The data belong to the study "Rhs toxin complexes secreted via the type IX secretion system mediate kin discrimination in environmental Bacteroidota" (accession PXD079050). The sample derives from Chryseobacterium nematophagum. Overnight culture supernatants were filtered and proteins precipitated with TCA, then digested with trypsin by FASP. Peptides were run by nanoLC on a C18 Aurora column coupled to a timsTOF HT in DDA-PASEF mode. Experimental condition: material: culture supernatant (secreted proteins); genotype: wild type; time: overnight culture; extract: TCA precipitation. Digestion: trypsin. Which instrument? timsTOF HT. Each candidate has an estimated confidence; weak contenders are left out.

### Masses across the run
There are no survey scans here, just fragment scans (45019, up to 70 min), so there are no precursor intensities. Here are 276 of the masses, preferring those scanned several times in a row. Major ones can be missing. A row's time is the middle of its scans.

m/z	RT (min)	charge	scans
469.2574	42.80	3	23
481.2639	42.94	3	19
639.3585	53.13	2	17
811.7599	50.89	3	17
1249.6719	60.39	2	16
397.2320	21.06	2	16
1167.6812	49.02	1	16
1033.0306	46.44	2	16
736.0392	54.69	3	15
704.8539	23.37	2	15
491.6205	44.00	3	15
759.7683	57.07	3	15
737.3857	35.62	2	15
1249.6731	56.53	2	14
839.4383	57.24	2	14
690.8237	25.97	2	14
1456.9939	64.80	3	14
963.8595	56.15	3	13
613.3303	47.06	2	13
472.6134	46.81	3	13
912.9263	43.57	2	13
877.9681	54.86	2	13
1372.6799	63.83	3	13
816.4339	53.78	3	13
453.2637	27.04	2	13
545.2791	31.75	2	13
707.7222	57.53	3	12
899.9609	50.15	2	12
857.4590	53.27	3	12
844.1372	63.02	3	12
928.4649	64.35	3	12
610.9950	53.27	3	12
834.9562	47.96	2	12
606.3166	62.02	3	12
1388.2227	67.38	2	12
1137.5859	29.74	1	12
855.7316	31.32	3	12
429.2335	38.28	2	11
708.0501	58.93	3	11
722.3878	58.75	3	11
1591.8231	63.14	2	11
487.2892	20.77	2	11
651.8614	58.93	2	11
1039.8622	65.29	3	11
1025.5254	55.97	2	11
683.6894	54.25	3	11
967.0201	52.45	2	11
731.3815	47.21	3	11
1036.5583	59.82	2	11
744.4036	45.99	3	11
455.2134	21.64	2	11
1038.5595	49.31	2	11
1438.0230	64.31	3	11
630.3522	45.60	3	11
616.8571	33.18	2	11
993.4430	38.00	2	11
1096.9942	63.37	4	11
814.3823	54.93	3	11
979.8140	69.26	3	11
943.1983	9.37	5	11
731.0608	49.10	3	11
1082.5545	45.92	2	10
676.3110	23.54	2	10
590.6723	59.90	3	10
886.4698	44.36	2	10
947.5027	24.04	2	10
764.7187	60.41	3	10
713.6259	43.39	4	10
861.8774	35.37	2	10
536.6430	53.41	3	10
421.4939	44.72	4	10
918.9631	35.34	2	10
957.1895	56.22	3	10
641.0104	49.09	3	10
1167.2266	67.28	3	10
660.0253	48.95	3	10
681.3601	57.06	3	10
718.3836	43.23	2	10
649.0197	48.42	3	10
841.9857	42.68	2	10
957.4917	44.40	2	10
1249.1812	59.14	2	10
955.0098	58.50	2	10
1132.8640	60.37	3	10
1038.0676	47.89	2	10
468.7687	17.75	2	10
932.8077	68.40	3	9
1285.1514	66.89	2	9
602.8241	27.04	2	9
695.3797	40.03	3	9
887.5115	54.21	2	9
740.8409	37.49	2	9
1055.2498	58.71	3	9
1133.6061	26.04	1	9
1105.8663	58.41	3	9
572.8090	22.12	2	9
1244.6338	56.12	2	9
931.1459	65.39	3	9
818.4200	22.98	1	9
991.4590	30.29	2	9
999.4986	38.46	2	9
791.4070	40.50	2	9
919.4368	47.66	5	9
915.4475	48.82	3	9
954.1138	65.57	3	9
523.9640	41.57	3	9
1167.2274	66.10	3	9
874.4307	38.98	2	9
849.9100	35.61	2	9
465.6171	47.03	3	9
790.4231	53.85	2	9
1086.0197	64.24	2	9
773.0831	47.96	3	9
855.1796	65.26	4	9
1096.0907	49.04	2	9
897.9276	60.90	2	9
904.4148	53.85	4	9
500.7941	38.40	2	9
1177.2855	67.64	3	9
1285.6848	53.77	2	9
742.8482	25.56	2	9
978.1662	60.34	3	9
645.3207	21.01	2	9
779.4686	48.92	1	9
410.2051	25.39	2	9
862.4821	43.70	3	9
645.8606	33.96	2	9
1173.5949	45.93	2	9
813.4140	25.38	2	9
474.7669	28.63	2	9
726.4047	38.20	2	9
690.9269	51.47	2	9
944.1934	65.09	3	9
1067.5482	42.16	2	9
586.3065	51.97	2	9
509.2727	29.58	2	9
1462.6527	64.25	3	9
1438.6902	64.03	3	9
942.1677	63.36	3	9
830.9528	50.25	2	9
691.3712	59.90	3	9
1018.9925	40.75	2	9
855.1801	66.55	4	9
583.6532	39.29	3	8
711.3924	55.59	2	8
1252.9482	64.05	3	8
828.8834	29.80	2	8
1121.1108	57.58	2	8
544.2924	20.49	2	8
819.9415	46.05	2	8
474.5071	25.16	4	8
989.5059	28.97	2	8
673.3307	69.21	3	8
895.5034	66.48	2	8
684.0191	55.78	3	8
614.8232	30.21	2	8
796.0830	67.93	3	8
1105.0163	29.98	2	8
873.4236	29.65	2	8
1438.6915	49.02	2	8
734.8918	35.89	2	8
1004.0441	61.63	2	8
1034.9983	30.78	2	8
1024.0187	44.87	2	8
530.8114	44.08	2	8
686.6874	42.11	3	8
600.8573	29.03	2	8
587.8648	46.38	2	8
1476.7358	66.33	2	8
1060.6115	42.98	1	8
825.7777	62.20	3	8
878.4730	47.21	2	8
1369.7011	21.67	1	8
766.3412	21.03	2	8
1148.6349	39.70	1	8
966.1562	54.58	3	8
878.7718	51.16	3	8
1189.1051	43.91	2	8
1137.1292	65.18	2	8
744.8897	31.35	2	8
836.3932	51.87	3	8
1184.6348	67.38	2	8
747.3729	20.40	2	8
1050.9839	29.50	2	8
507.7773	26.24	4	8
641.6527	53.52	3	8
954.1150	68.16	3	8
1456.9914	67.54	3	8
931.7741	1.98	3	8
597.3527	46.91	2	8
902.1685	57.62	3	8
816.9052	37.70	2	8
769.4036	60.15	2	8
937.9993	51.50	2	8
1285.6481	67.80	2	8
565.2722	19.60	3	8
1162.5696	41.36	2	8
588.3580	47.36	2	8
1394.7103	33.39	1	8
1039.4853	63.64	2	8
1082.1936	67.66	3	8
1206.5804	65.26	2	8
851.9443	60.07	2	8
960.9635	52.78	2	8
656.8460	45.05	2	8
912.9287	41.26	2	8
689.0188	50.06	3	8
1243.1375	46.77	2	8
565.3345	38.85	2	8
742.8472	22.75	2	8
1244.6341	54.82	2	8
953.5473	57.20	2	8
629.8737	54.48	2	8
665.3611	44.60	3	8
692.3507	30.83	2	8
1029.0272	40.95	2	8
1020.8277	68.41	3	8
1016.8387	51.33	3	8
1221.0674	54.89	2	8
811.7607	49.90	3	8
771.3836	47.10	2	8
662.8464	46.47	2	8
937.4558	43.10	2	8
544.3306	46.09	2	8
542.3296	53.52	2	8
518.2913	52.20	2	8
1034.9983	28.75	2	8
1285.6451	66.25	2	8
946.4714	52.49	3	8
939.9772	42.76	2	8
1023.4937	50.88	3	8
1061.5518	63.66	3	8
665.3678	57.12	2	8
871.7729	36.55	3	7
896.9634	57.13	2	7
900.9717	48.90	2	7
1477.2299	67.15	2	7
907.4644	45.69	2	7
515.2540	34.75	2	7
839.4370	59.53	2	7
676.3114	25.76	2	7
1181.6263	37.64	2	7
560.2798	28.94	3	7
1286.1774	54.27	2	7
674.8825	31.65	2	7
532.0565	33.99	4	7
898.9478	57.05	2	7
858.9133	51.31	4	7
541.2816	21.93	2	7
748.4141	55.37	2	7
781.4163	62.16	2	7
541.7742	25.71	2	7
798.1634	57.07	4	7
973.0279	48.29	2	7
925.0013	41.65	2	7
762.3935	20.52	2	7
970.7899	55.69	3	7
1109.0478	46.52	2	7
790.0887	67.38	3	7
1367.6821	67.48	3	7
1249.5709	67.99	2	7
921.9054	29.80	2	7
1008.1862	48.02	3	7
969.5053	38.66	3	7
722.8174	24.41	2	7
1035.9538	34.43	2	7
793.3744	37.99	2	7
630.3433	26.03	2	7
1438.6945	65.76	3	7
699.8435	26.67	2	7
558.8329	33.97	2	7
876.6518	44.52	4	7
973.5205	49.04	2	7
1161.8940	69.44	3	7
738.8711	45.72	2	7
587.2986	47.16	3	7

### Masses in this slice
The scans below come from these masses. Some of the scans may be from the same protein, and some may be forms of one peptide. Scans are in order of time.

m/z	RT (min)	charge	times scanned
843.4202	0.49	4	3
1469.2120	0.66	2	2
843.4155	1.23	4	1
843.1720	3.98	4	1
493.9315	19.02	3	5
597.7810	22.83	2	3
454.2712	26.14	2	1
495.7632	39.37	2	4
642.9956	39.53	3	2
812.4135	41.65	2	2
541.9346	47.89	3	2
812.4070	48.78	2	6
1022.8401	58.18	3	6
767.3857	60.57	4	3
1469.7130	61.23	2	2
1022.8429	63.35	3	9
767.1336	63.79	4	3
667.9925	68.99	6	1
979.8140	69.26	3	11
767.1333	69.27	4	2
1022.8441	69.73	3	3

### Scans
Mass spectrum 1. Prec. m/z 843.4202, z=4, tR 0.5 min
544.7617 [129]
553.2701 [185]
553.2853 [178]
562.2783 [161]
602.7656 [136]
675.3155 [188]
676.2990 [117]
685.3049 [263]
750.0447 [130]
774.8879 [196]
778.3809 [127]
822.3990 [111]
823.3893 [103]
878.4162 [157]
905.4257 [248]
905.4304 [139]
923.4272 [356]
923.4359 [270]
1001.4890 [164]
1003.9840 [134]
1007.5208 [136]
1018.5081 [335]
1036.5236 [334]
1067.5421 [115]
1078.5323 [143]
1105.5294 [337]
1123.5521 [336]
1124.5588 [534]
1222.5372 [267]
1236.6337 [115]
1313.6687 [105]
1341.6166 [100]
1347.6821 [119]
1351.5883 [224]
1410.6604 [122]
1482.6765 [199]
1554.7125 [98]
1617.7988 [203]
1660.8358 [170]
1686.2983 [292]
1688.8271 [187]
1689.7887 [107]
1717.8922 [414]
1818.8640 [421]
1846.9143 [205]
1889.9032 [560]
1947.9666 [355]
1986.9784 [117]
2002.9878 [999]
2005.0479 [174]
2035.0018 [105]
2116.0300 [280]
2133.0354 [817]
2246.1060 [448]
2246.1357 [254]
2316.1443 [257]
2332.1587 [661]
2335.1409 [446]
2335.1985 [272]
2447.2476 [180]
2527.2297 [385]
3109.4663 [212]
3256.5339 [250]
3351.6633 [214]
Sequence: FREAGNFTISLEGTEGLFSN(+0.98)GQAIYLYDKK as its M+1 isotope
ID confidence: 35%
Annotation: 1313.67 y11, 1660.84 y14, 1717.89 y15, 1846.91 y16, 1947.97 y17, 2447.25 y22, 675.32 b6, 822.40 b7, 923.44 b8, 1036.52 b9, 1123.55 b10, 562.28 b10^2, 1236.63 b11, 1986.98 y18-18, 2116.03 y19-18, 2316.14 y21-18, 905.43 b8-18, 1018.51 b9-18, 1105.53 b10-18, 553.27 b10-18^2, 1347.68 b12-18, 1124.56 b10 iso1

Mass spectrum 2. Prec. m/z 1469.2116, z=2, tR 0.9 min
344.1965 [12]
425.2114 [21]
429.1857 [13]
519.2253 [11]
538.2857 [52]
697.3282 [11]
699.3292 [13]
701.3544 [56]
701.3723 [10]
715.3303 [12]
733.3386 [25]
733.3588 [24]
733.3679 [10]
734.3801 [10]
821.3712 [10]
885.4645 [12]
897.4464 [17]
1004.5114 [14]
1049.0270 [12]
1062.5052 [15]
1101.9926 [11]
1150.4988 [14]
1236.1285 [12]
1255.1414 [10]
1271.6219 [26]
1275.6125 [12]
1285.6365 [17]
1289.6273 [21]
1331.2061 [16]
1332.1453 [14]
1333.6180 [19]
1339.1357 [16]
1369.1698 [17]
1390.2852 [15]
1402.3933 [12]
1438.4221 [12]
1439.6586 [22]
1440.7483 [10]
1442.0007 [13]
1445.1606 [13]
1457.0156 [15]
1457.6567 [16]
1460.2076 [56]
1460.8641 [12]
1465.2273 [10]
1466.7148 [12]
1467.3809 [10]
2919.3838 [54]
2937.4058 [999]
Sequence: EAGNFTISLEGTEGLFSNGQAIYLYDK
ID confidence: 90%
Annotation: 425.21 y3, 538.29 y4, 701.35 y5, 885.46 y7, 1271.62 y11, 1369.17 y25^2, 519.23 b5, 733.36 b7, 1062.51 b10, 1332.15 y24-17^2, 715.33 b7-18, 1460.21 precursor-18^2, 2937.41 precursor

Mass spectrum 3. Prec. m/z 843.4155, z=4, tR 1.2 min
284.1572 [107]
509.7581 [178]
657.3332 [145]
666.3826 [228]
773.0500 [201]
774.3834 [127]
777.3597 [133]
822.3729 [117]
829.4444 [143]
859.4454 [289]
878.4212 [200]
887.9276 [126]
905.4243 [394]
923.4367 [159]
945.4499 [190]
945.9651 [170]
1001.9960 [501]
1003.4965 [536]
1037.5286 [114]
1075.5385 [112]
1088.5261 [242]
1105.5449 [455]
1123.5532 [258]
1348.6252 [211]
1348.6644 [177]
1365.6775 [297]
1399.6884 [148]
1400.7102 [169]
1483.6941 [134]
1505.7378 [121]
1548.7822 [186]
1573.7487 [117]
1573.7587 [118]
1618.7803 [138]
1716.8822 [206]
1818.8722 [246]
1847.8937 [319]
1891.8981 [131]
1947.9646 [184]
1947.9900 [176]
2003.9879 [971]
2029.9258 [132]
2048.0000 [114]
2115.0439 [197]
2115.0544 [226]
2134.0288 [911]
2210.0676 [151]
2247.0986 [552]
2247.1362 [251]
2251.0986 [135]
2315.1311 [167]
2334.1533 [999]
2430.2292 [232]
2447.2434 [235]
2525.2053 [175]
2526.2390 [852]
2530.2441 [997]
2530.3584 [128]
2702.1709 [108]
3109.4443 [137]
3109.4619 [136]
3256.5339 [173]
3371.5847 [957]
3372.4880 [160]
Sequence: FREAGNFTISLEGTEGLFSN(+0.98)GQAIYLYDKK as its M+1 isotope
ID confidence: 45%
Annotation: 666.38 y5, 829.44 y6, 657.33 y11^2, 1400.71 y12, 774.38 y13^2, 859.45 y15^2, 1947.96 y17, 2134.03 y19, 2247.14 y20, 2334.15 y21, 2447.24 y22, 923.44 b8, 1123.55 b10, 1365.68 b12, 2430.23 y22-17, 2530.24 y23-18, 905.42 b8-18, 509.76 b9-18^2, 1105.54 b10-18, 1348.66 b12-17, 1505.74 b14-18

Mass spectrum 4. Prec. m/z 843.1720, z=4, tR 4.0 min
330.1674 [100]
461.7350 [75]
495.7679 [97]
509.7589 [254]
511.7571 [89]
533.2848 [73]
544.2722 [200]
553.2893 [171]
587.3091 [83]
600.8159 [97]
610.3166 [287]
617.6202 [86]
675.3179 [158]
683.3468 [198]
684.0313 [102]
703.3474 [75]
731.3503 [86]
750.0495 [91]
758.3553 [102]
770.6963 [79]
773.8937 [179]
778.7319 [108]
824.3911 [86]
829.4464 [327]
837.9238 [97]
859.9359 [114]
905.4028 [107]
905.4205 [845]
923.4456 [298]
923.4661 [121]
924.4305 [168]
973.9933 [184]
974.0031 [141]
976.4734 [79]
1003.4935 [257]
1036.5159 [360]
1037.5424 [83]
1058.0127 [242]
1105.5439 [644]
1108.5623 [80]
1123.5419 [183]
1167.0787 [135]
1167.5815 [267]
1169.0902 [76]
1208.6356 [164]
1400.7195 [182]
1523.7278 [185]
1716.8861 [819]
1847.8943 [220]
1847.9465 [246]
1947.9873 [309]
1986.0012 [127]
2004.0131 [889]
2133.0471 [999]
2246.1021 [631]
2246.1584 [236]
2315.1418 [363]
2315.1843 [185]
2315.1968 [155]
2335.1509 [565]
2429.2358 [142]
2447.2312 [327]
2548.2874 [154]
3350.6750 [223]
Sequence: FREAGNFTISLEGTEGLFSNGQAIYLYDKK as its M+1 isotope
ID confidence: 90%
Annotation: 553.29 y4, 829.45 y6, 773.89 y13^2, 1716.89 y15, 923.47 y16^2, 973.99 y17^2, 2004.01 y18, 2133.05 y19, 2246.16 y20, 1167.08 y21^2, 675.32 b6, 923.45 b8, 1036.52 b9, 1123.54 b10, 683.35 b12^2, 1523.73 b14, 1986.00 y18-18, 1058.01 y19-18^2, 2315.14 y21-18, 2429.24 y22-17, 905.42 b8-18, 509.76 b9-18^2, 1105.54 b10-18, 610.32 b11-17^2, 703.35 b13-17^2, 976.47 b18-18^2, 1167.58 y21^2 iso1

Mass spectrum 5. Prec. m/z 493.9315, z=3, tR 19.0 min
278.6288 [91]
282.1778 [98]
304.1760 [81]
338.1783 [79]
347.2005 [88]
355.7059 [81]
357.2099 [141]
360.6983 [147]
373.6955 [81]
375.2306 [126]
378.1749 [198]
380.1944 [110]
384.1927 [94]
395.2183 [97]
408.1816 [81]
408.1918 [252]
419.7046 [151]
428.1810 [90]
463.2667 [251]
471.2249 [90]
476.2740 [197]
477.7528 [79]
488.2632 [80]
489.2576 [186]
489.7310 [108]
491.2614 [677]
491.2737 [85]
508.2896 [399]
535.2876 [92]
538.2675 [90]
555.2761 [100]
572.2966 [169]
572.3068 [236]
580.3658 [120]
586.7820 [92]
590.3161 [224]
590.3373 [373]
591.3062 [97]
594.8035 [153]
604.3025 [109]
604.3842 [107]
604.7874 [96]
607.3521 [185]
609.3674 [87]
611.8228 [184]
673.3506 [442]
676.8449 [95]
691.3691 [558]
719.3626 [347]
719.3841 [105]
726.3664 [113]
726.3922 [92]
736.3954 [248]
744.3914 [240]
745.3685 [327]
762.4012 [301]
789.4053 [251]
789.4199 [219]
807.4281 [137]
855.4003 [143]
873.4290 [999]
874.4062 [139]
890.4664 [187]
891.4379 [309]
Sequence: no peptide assigned

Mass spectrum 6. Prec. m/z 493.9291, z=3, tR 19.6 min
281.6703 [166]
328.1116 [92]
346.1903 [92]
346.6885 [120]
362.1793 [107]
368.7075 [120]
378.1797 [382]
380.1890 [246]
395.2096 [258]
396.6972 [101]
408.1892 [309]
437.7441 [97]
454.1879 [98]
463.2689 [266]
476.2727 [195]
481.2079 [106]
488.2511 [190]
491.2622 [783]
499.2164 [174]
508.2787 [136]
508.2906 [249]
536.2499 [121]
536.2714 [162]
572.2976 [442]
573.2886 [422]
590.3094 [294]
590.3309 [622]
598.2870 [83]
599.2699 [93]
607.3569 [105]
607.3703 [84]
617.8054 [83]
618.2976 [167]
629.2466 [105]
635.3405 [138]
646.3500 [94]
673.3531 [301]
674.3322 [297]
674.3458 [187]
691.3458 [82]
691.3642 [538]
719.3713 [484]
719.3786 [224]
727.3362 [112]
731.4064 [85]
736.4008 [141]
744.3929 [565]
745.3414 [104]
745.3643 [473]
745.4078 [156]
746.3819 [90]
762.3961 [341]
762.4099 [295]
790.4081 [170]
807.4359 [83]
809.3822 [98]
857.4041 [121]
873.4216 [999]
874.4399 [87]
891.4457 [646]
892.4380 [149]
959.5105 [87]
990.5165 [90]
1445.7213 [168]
Sequence: not identified

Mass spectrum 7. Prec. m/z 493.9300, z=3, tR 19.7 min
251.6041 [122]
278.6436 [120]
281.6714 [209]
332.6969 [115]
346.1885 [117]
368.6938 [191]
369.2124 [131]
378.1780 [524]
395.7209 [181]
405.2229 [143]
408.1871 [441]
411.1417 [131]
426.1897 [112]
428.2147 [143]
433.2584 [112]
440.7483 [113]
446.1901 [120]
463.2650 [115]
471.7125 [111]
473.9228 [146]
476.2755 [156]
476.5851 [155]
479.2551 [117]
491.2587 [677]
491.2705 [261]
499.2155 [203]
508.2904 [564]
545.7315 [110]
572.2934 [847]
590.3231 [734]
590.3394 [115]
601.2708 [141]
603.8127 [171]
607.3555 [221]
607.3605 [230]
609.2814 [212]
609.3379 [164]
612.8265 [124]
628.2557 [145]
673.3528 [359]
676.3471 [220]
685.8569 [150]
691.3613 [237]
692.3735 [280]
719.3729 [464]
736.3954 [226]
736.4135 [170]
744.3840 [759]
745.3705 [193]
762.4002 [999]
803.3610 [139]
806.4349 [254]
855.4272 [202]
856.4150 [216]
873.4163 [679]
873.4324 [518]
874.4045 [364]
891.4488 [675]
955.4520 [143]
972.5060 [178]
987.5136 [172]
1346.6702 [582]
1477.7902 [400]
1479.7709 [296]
Sequence: KEHLVEAT(-18.01)NTEVK
ID confidence: 60%
Other possibilities: KEHLVE(-18.01)ATNTEVK, 25%
Localization is not certain.
Annotation, taking the likeliest candidate: 476.28 y4, 590.32 y5, 673.35 y6, 744.38 y7, 873.43 y8, 972.51 y9, 676.35 y12^2, 508.29 b4, 607.36 b5, 736.40 b6, 572.29 y5-18, 855.43 y8-18, 856.42 y8-17, 428.21 y8-18^2, 378.18 b3-17, 491.26 b4-17, 719.37 b6-17, 609.28 b11-17^2

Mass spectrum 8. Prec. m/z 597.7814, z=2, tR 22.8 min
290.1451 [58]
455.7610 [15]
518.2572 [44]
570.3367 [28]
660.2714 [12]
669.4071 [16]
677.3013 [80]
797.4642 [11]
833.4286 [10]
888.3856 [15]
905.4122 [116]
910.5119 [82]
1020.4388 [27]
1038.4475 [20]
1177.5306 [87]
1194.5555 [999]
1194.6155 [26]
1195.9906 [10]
Sequence: RNGSFDIDDR
ID confidence: 90%
Annotation: 290.15 y2, 518.26 y4, 1038.45 y9, 677.30 b6, 905.41 b8, 1020.44 b9, 660.27 b6-17, 888.39 b8-17, 1194.56 precursor

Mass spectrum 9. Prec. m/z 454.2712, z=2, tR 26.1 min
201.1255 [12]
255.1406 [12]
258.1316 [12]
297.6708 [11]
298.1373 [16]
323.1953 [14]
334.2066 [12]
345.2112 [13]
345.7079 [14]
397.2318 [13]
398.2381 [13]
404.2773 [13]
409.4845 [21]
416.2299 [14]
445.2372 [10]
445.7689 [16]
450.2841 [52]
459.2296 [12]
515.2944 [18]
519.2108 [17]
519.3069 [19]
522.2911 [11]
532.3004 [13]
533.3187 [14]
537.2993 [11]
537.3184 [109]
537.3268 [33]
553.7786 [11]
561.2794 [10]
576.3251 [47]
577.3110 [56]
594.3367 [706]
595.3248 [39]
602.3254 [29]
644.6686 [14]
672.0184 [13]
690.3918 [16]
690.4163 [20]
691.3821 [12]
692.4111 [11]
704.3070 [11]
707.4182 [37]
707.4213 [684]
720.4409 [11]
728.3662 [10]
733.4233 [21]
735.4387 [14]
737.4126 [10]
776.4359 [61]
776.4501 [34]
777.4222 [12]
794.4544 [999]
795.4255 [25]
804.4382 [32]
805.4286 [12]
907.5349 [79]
Sequence: ISLGSKFR
ID confidence: 99%
Annotation: 450.28 y3, 537.32 y4, 594.34 y5, 297.67 y5^2, 707.42 y6, 794.45 y7, 201.13 b2, 733.42 b7, 519.31 y4-18, 576.33 y5-18, 577.31 y5-17, 690.39 y6-17, 345.21 y6-18^2, 776.44 y7-18, 777.42 y7-17, 907.53 precursor

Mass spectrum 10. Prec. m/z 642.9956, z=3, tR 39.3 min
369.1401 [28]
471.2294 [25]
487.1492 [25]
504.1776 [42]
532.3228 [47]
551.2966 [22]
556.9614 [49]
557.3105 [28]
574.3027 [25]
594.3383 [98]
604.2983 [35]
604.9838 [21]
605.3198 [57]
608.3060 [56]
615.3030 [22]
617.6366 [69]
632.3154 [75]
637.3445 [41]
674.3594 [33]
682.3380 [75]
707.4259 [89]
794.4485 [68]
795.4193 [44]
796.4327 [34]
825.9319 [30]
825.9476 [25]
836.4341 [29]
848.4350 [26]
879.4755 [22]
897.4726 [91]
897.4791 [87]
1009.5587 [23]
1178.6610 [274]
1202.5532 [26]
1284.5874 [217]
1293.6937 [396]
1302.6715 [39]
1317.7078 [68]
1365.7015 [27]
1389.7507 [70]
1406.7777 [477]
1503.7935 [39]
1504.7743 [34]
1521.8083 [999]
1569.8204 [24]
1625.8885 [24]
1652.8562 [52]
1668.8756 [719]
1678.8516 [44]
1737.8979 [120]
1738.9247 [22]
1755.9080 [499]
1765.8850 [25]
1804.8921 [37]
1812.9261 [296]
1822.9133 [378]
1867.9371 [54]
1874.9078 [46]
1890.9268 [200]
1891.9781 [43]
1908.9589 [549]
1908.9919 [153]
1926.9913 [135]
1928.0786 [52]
Relative to scan 9, this peptide measures about 1019.44 Da heavier. The peaks in common include that scan's y5, y6 and y7.
Sequence: NGSFDIDDRISLGSKFR
ID confidence: 99%
Annotation: 594.34 y5, 707.43 y6, 794.45 y7, 532.32 y9^2, 1178.66 y10, 1293.69 y11, 1406.78 y12, 1521.81 y13, 1668.88 y14, 556.96 y14^3, 1755.91 y15, 1812.93 y16, 604.98 y16^3, 1389.75 y12-17, 1503.79 y13-18, 1504.77 y13-17, 825.93 y14-18^2, 1737.90 y15-18, 504.18 b5-17, 1202.55 b11-18

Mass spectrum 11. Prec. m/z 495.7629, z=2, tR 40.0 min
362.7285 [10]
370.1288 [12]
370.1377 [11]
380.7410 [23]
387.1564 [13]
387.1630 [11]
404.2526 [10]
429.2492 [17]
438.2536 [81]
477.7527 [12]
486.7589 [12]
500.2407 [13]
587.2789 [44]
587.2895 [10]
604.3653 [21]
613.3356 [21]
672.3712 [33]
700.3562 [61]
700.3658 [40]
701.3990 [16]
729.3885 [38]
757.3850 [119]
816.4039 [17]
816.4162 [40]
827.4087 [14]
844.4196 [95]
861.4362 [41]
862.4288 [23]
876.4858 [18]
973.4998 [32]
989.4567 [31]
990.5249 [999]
Sequence: DDRISLGSK
ID confidence: 99%
Annotation: 404.25 y4, 604.37 y6, 380.74 y7^2, 438.25 y8^2, 387.16 b3, 500.24 b4, 587.28 b5, 700.37 b6, 757.39 b7, 844.42 b8, 429.25 y8-18^2, 370.14 b3-17, 672.37 a6, 729.39 a7, 486.76 precursor-18^2, 990.52 precursor

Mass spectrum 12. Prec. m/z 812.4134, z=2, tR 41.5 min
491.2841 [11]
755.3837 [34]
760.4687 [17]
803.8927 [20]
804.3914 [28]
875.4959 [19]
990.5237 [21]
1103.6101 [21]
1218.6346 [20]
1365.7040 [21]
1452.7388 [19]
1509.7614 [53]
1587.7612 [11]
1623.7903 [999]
Compared with scan 10, this peptide measures about 303.15 Da lighter. Moved by the same mass: that scan's y7 to 491.28 (y5 here), y10 to 875.50 (y8 here), y11 to 990.52 (y9 here), y12 to 1103.61 (y10 here), y13 to 1218.63 (y11 here).
Sequence: NGSFDIDDRISLGSK
ID confidence: 90%
Annotation: 491.28 y5, 760.47 y7, 875.50 y8, 990.52 y9, 1103.61 y10, 1218.63 y11, 1365.70 y12, 1452.74 y13, 1509.76 y14, 755.38 y14^2, 803.89 precursor-17^2, 804.39 precursor-17^2 iso1

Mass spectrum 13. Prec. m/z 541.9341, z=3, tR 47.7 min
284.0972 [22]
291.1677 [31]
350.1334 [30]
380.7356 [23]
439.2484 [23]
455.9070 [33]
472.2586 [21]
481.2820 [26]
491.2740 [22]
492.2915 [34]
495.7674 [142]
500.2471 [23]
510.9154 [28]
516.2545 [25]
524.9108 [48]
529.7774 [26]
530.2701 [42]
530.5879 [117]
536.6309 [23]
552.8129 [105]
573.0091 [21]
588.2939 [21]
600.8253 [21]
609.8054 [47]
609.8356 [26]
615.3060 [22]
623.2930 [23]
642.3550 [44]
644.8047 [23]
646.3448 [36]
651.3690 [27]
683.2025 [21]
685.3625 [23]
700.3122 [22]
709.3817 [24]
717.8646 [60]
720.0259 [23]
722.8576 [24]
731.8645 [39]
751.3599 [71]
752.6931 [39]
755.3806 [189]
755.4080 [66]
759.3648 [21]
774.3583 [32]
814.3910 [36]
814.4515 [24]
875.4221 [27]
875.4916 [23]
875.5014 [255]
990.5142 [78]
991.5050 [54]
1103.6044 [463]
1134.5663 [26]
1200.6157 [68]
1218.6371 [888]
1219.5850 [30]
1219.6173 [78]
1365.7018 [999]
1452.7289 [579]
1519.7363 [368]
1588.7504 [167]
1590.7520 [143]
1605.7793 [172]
Same neutral mass as scan 12, in a different charge state, but 6 min later. The peaks in common include scan 12's y5, y8, y9, y10, y11, y12, y13 and y14^2.
Sequence: NGSFDIDDRISLGSK
ID confidence: 99%
Annotation: 291.17 y3, 491.27 y5, 380.74 y7^2, 875.49 y8, 990.51 y9, 495.77 y9^2, 1103.60 y10, 1218.64 y11, 1365.70 y12, 455.91 y12^3, 1452.73 y13, 755.38 y14^2, 1200.62 y11-18, 600.83 y11-18^2, 717.86 y13-18^2, 350.13 internal-SFD, 500.25 internal-IDDR

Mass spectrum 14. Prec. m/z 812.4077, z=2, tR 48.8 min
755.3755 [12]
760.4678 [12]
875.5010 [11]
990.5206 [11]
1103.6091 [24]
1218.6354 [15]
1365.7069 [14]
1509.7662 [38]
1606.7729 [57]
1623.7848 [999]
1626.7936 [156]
Same precursor as scan 12, but 7 min later. Recurring here: that scan's y7, y8, y9, y10, y11, y12, y14 and y14^2.
Sequence: NGSFDIDDRISLGSK
ID confidence: 90%
Annotation: 760.47 y7, 875.50 y8, 990.52 y9, 1103.61 y10, 1218.64 y11, 1365.71 y12, 1509.77 y14, 755.38 y14^2

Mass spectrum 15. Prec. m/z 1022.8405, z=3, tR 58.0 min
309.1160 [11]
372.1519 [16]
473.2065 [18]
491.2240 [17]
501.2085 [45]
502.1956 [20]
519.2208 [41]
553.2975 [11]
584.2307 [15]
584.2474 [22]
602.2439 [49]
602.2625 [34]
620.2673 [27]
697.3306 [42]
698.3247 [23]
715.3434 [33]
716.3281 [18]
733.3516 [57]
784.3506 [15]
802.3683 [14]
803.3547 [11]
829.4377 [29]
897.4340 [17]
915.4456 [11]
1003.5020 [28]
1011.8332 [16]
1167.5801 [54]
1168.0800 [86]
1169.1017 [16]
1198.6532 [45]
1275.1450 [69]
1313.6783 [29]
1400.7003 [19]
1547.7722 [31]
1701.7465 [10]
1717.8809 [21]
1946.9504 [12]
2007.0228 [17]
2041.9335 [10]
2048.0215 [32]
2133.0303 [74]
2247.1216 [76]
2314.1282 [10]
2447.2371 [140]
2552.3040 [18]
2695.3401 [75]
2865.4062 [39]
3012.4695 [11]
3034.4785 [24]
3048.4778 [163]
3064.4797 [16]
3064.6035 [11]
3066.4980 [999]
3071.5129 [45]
Compared with scan 2, the neutral mass is about 129.09 Da heavier. Recurring here: that scan's b5 and b7. Moved by the same mass: that scan's y11 to 1400.70 (y12 here).
Sequence: EAGNFTISLEGTEGLFSN(+0.98)GQAIYLYDKK
ID confidence: 90%
Annotation: 553.30 y4, 1198.65 y10, 1313.68 y11, 1400.70 y12, 1547.77 y13, 1717.88 y15, 2247.12 y20, 1167.58 y21^2, 2447.24 y22, 2695.34 y24, 372.15 b4, 519.22 b5, 620.27 b6, 733.35 b7, 501.21 b5-18, 502.20 b5-17, 602.26 b6-18, 715.34 b7-18, 716.33 b7-17, 802.37 b8-18, 803.35 b8-17, 491.22 a5, 3066.50 precursor, 1168.08 y21^2 iso1

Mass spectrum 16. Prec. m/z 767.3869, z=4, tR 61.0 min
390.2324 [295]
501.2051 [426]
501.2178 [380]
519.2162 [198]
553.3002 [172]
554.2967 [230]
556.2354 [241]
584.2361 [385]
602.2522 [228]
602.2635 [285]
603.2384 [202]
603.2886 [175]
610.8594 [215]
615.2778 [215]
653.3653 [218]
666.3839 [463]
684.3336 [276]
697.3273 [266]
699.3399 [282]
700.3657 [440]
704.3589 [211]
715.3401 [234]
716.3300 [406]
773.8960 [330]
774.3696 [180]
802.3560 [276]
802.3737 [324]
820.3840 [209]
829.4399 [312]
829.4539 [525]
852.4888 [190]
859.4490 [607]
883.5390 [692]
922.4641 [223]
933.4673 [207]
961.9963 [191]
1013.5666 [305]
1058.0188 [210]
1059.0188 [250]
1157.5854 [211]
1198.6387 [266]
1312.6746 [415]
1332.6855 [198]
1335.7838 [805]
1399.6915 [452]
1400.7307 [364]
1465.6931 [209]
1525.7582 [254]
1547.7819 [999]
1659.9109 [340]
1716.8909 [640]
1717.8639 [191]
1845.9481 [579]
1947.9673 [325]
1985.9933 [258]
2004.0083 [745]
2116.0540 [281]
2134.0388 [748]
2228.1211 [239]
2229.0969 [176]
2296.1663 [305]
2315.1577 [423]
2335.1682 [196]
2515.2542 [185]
Sequence: EAGNFTISLEGTEGLFSNGQAIYLYDKK as its M+1 isotope
ID confidence: 75%
Annotation: 390.23 y3, 553.30 y4, 666.38 y5, 829.44 y6, 1013.57 y8, 1198.64 y10, 1312.67 y11, 700.37 y12^2, 773.90 y13^2, 1716.89 y15, 1845.95 y16, 2004.01 y18, 519.22 b5, 820.38 b8, 933.47 b9, 1985.99 y18-18, 2116.05 y19-17, 1058.02 y19-18^2, 2228.12 y20-18, 2229.10 y20-17, 2315.16 y21-18, 501.21 b5-18, 602.25 b6-18, 603.24 b6-17, 715.34 b7-18, 716.33 b7-17, 802.37 b8-18

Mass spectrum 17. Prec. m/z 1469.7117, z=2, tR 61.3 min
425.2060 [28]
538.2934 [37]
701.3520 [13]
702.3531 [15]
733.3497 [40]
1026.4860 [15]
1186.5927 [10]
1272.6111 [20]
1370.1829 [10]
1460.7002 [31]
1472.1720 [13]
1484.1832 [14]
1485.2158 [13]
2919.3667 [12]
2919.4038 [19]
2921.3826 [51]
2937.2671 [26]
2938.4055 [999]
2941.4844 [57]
Sequence: EAGNFTISLEGTEGLFSN(+0.98)GQAIYLYDK
ID confidence: 45%
Other possibilities: EAGNFTISLEGTEGLFSNGQ(+0.98)AIYLYDK, 10%
Localization is not certain.
Annotation, taking the likeliest candidate: 425.21 y3, 538.29 y4, 701.35 y5, 1272.61 y11, 733.35 b7, 1460.70 precursor-18^2, 2938.41 precursor

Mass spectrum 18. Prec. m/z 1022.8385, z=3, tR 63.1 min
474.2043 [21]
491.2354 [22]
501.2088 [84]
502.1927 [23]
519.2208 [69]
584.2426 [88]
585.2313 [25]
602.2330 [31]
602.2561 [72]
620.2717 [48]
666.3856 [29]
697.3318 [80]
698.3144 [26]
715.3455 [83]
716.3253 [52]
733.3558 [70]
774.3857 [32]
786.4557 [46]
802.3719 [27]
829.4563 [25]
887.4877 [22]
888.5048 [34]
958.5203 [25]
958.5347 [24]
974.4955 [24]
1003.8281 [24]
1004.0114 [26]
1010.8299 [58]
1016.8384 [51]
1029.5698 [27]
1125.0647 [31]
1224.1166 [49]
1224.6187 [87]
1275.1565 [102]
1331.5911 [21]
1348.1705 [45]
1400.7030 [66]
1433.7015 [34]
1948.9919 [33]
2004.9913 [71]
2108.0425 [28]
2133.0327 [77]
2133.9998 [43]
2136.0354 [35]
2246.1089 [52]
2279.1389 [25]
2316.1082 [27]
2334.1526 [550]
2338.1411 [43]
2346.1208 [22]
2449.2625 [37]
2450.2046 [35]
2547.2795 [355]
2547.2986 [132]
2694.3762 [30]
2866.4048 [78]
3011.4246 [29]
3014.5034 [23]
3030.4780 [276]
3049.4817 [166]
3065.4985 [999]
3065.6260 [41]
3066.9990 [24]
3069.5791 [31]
The same precursor as scan 15, but 5 min later. The peaks in common include scan 15's b5, b6, b7 and y12.
Sequence: EAGNFTISLEGTEGLFSN(+0.98)GQAIYLYDKK
ID confidence: 65%
Other possibilities: EAGNFTISLEGTEGLFSNGQ(+0.98)AIYLYDKK, 20%
Localization is not certain.
Annotation, taking the likeliest candidate: 666.39 y5, 829.46 y6, 1400.70 y12, 774.39 y13^2, 974.50 y17^2, 2004.99 y18, 2134.00 y19, 2334.15 y21, 1224.12 y22^2, 1348.17 y24^2, 2866.40 y26, 1433.70 y26^2, 519.22 b5, 620.27 b6, 733.36 b7, 2316.11 y21-18, 501.21 b5-18, 502.19 b5-17, 602.26 b6-18, 715.35 b7-18, 716.33 b7-17, 802.37 b8-18, 1331.59 b13-18, 1016.84 precursor-18^3, 1224.62 y22^2 iso1

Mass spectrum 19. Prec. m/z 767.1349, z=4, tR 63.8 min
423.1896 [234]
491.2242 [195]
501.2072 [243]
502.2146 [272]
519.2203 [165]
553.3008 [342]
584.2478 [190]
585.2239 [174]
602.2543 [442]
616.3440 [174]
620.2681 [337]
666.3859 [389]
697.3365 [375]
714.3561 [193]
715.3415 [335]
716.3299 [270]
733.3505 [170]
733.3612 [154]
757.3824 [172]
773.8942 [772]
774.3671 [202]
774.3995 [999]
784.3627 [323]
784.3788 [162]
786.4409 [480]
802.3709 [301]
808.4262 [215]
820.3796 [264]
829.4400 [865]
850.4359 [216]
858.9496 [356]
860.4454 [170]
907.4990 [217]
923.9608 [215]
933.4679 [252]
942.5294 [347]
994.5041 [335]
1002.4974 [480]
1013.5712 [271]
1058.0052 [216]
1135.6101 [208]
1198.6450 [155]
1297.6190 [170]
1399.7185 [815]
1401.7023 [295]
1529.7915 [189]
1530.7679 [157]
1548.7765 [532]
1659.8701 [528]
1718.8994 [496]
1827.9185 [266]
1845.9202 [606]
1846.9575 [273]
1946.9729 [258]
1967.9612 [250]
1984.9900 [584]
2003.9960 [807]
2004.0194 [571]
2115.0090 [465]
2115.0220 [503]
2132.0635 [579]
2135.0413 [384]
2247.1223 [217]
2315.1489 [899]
Against scan 15, this peptide measures about 0.99 Da lighter. Shared peaks include scan 15's b5, b6, b7, y4 and y10. Shifted by that mass: that scan's y12 to 1399.72.
Sequence: EAGNFTISLEGTEGLFSNGQAIYLYDKK
ID confidence: 99%
Annotation: 553.30 y4, 666.39 y5, 829.44 y6, 942.53 y7, 1013.57 y8, 1198.65 y10, 1399.72 y12, 773.89 y13^2, 1659.87 y14, 858.95 y15^2, 1845.92 y16, 1946.97 y17, 2004.00 y18, 1002.50 y18^2, 519.22 b5, 620.27 b6, 733.35 b7, 820.38 b8, 933.47 b9, 850.44 y15-17^2, 1827.92 y16-18, 2115.02 y19-18, 1058.01 y19-18^2, 2315.15 y21-18, 501.21 b5-18, 602.25 b6-18, 715.34 b7-18, 716.33 b7-17, 802.37 b8-18, 491.22 a5, 774.40 y13^2 iso1

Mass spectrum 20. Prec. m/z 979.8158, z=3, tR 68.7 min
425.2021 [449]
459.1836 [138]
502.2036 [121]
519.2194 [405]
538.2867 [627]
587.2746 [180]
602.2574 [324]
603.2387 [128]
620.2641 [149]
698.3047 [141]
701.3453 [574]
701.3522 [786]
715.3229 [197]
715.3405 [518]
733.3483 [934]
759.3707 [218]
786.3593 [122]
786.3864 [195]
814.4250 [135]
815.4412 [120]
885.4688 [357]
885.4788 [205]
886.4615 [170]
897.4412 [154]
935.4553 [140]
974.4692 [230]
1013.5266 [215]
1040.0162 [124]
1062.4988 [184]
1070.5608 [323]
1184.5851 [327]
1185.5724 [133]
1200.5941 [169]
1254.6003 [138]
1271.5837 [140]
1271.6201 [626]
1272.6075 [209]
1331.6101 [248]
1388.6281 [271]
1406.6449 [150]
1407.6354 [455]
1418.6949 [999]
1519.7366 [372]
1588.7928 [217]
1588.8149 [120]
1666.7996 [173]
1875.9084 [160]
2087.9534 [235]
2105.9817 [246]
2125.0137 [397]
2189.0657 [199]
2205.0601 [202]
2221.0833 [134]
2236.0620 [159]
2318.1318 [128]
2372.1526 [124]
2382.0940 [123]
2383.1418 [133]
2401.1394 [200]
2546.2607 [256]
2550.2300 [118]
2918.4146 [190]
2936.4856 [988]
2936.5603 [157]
The same neutral mass as scan 2, at another charge, but 68 min later. The peaks in common include that scan's b5, b7, b10, y3, y4, y5, y7 and y11.
Sequence: EAGNFTISLEGTEGLFSNGQAIYLYDK
ID confidence: 99%
Annotation: 425.20 y3, 538.29 y4, 701.35 y5, 814.43 y6, 885.47 y7, 1013.53 y8, 1070.56 y9, 1184.59 y10, 1271.62 y11, 1418.69 y12, 1588.79 y14, 1875.91 y17, 2205.06 y20, 2318.13 y21, 519.22 b5, 620.26 b6, 733.35 b7, 1062.50 b10, 1406.64 b14, 1519.74 b15, 1666.80 b16, 1254.60 y11-17, 701.35 y12-17^2, 786.39 y14-17^2, 602.26 b6-18, 603.24 b6-17, 715.34 b7-18, 1331.61 b13-18, 1388.63 b14-18, 2105.98 b21-18, 2382.09 b23-18

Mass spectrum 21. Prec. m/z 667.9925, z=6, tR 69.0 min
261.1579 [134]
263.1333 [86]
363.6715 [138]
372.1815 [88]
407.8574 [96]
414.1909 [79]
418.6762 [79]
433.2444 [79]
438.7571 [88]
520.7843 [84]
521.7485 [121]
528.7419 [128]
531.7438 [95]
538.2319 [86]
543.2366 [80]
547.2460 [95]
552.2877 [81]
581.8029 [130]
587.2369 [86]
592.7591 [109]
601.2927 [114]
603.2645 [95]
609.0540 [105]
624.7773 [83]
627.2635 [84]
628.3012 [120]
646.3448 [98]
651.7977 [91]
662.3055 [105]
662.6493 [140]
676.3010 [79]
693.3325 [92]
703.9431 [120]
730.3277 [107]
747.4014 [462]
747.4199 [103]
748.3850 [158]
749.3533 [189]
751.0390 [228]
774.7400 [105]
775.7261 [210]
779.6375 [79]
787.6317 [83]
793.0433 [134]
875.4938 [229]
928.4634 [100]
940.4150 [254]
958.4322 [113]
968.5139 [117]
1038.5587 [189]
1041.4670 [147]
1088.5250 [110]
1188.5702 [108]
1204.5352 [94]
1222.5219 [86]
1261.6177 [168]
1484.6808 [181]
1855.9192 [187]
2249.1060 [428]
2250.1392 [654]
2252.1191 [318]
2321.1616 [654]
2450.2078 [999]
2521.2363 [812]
Sequence: YVDLHNESYTFLAEAGEEHDRFEIVYKPELFNK
ID confidence: 90%
Annotation: 261.16 y2, 747.40 y6, 875.49 y7, 1038.56 y8, 2250.14 y18, 2321.16 y19, 2450.21 y20, 2521.24 y21, 628.30 b5, 958.43 b8, 1222.52 b10, 1088.53 y17-17^2, 940.42 b8-18, 1204.54 b10-18, 603.26 b10-17^2, 676.30 b11-18^2, 433.24 internal-TFLA

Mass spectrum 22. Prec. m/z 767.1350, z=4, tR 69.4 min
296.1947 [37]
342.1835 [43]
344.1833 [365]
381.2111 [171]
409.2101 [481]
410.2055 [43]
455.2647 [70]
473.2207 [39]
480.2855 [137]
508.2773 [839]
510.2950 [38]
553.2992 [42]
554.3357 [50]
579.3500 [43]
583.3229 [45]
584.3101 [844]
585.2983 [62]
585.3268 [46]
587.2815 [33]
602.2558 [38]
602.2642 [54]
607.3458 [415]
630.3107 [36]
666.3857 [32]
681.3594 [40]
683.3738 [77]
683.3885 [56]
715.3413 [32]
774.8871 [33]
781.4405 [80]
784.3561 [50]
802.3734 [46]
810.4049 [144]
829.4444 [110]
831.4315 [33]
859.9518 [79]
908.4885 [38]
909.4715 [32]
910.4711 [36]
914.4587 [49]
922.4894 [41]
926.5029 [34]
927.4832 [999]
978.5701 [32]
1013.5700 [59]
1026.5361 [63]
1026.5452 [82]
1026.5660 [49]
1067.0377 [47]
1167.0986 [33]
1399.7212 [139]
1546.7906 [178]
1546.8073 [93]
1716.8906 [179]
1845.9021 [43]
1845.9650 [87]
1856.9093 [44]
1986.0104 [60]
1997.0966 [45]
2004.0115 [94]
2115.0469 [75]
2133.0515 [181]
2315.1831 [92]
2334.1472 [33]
The same precursor as scan 19, but 6 min later. Shared peaks include scan 19's y4, y5, y6, y8, y12 and y18.
Sequence: EAGNFTISLEGTEGLFSNGQAIYLYDKK
ID confidence: 90%
Annotation: 553.30 y4, 666.39 y5, 829.44 y6, 1013.57 y8, 381.21 y9^3, 1399.72 y12, 1546.79 y13, 1716.89 y15, 1845.97 y16, 2004.01 y18, 2133.05 y19, 1067.04 y19^2, 1167.10 y21^2, 914.46 y16-18^2, 1986.01 y18-18, 2115.05 y19-18, 2315.18 y21-18, 602.26 b6-18, 715.34 b7-18, 802.37 b8-18

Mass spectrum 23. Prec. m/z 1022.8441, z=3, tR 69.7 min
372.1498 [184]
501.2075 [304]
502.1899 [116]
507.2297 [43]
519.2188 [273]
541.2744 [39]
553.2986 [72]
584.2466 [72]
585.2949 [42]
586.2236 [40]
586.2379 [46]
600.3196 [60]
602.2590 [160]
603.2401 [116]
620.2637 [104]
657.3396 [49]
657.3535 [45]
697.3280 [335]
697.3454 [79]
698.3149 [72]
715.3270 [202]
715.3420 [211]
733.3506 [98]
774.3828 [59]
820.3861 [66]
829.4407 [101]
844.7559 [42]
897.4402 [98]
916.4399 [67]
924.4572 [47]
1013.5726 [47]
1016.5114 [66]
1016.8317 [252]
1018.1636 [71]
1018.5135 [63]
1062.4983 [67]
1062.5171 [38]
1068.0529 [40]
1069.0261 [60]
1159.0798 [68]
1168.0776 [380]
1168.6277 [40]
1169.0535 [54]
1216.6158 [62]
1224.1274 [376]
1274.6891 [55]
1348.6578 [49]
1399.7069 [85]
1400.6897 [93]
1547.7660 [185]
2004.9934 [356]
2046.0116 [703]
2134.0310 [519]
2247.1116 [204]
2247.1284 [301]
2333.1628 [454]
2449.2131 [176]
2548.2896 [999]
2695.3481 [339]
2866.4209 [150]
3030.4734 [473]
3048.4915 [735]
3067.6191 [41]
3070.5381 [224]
Same precursor as scan 15, but 12 min later. A modification may sit on another residue here, which would move the fragments between the two sites. Recurring here: that scan's b5, b6, b7, y4, y12, y13, y20 and y24.
Sequence: EAGNFTISLEGTEGLFSNGQ(+0.98)AIYLYDKK
ID confidence: 80%
Other possibilities: EAGNFTISLEGTEGLFSN(+0.98)GQAIYLYDKK, 15%
Localization is not certain.
Annotation, taking the likeliest candidate: 553.30 y4, 829.44 y6, 1013.57 y8, 600.32 y10^2, 657.34 y11^2, 1400.69 y12, 1547.77 y13, 774.38 y13^2, 2004.99 y18, 2134.03 y19, 2247.11 y20, 1224.13 y22^2, 2548.29 y23, 2695.35 y24, 2866.42 y26, 372.15 b4, 519.22 b5, 620.26 b6, 733.35 b7, 820.39 b8, 1062.52 b10, 1159.08 y21-17^2, 501.21 b5-18, 502.19 b5-17, 602.26 b6-18, 603.24 b6-17, 715.34 b7-18, 916.44 b9-17, 1016.83 precursor-18^3

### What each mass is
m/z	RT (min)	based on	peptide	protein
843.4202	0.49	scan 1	FREAGNFTISLEGTEGLFSN(+0.98)GQAIYLYDKK as its M+1 isotope (only a guess)	T9SS C-terminal target domain-containing protein (A0A3M7LFJ5), if the peptide is right
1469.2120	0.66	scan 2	EAGNFTISLEGTEGLFSNGQAIYLYDK	T9SS C-terminal target domain-containing protein (A0A3M7LFJ5)
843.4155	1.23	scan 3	FREAGNFTISLEGTEGLFSN(+0.98)GQAIYLYDKK as its M+1 isotope (only a guess)	T9SS C-terminal target domain-containing protein (A0A3M7LFJ5), if the peptide is right
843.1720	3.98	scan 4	FREAGNFTISLEGTEGLFSNGQAIYLYDKK as its M+1 isotope	T9SS C-terminal target domain-containing protein (A0A3M7LFJ5)
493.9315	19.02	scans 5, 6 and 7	KEHLVEAT(-18.01)NTEVK (site uncertain)	T9SS C-terminal target domain-containing protein (A0A3M7LFJ5)
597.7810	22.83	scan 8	RNGSFDIDDR	T9SS C-terminal target domain-containing protein (A0A3M7LFJ5)
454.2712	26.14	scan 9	ISLGSKFR	T9SS C-terminal target domain-containing protein (A0A3M7LFJ5)
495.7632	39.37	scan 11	DDRISLGSK	T9SS C-terminal target domain-containing protein (A0A3M7LFJ5)
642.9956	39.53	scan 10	NGSFDIDDRISLGSKFR	T9SS C-terminal target domain-containing protein (A0A3M7LFJ5)
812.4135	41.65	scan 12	NGSFDIDDRISLGSK	T9SS C-terminal target domain-containing protein (A0A3M7LFJ5)
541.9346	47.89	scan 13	NGSFDIDDRISLGSK	T9SS C-terminal target domain-containing protein (A0A3M7LFJ5)
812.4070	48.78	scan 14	NGSFDIDDRISLGSK	T9SS C-terminal target domain-containing protein (A0A3M7LFJ5)
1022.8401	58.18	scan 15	EAGNFTISLEGTEGLFSN(+0.98)GQAIYLYDKK	T9SS C-terminal target domain-containing protein (A0A3M7LFJ5)
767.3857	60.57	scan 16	EAGNFTISLEGTEGLFSNGQAIYLYDKK as its M+1 isotope (uncertain)	T9SS C-terminal target domain-containing protein (A0A3M7LFJ5), if the peptide is right
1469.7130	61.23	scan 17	EAGNFTISLEGTEGLFSN(+0.98)GQAIYLYDK (only a guess)	T9SS C-terminal target domain-containing protein (A0A3M7LFJ5), if the peptide is right
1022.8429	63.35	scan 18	EAGNFTISLEGTEGLFSN(+0.98)GQAIYLYDKK (site uncertain)	T9SS C-terminal target domain-containing protein (A0A3M7LFJ5)
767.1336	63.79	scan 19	EAGNFTISLEGTEGLFSNGQAIYLYDKK	T9SS C-terminal target domain-containing protein (A0A3M7LFJ5)
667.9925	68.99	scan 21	YVDLHNESYTFLAEAGEEHDRFEIVYKPELFNK	T9SS C-terminal target domain-containing protein (A0A3M7LFJ5)
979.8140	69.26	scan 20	EAGNFTISLEGTEGLFSNGQAIYLYDK	T9SS C-terminal target domain-containing protein (A0A3M7LFJ5)
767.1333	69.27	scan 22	EAGNFTISLEGTEGLFSNGQAIYLYDKK	T9SS C-terminal target domain-containing protein (A0A3M7LFJ5)
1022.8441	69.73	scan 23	EAGNFTISLEGTEGLFSNGQ(+0.98)AIYLYDKK (site uncertain)	T9SS C-terminal target domain-containing protein (A0A3M7LFJ5)

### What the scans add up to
- Scans 2, 4, 7, 8, 9, 10, 11, 12, 13, 14, 15, 18, 19, 20, 21, 22 and 23: 10 peptides of T9SS C-terminal target domain-containing protein (D1632_04965, A0A3M7LFJ5). These scans cover residues 646-691 and 695-740 of its 806 residues. Scans 1, 3, 16 and 17 may belong here too.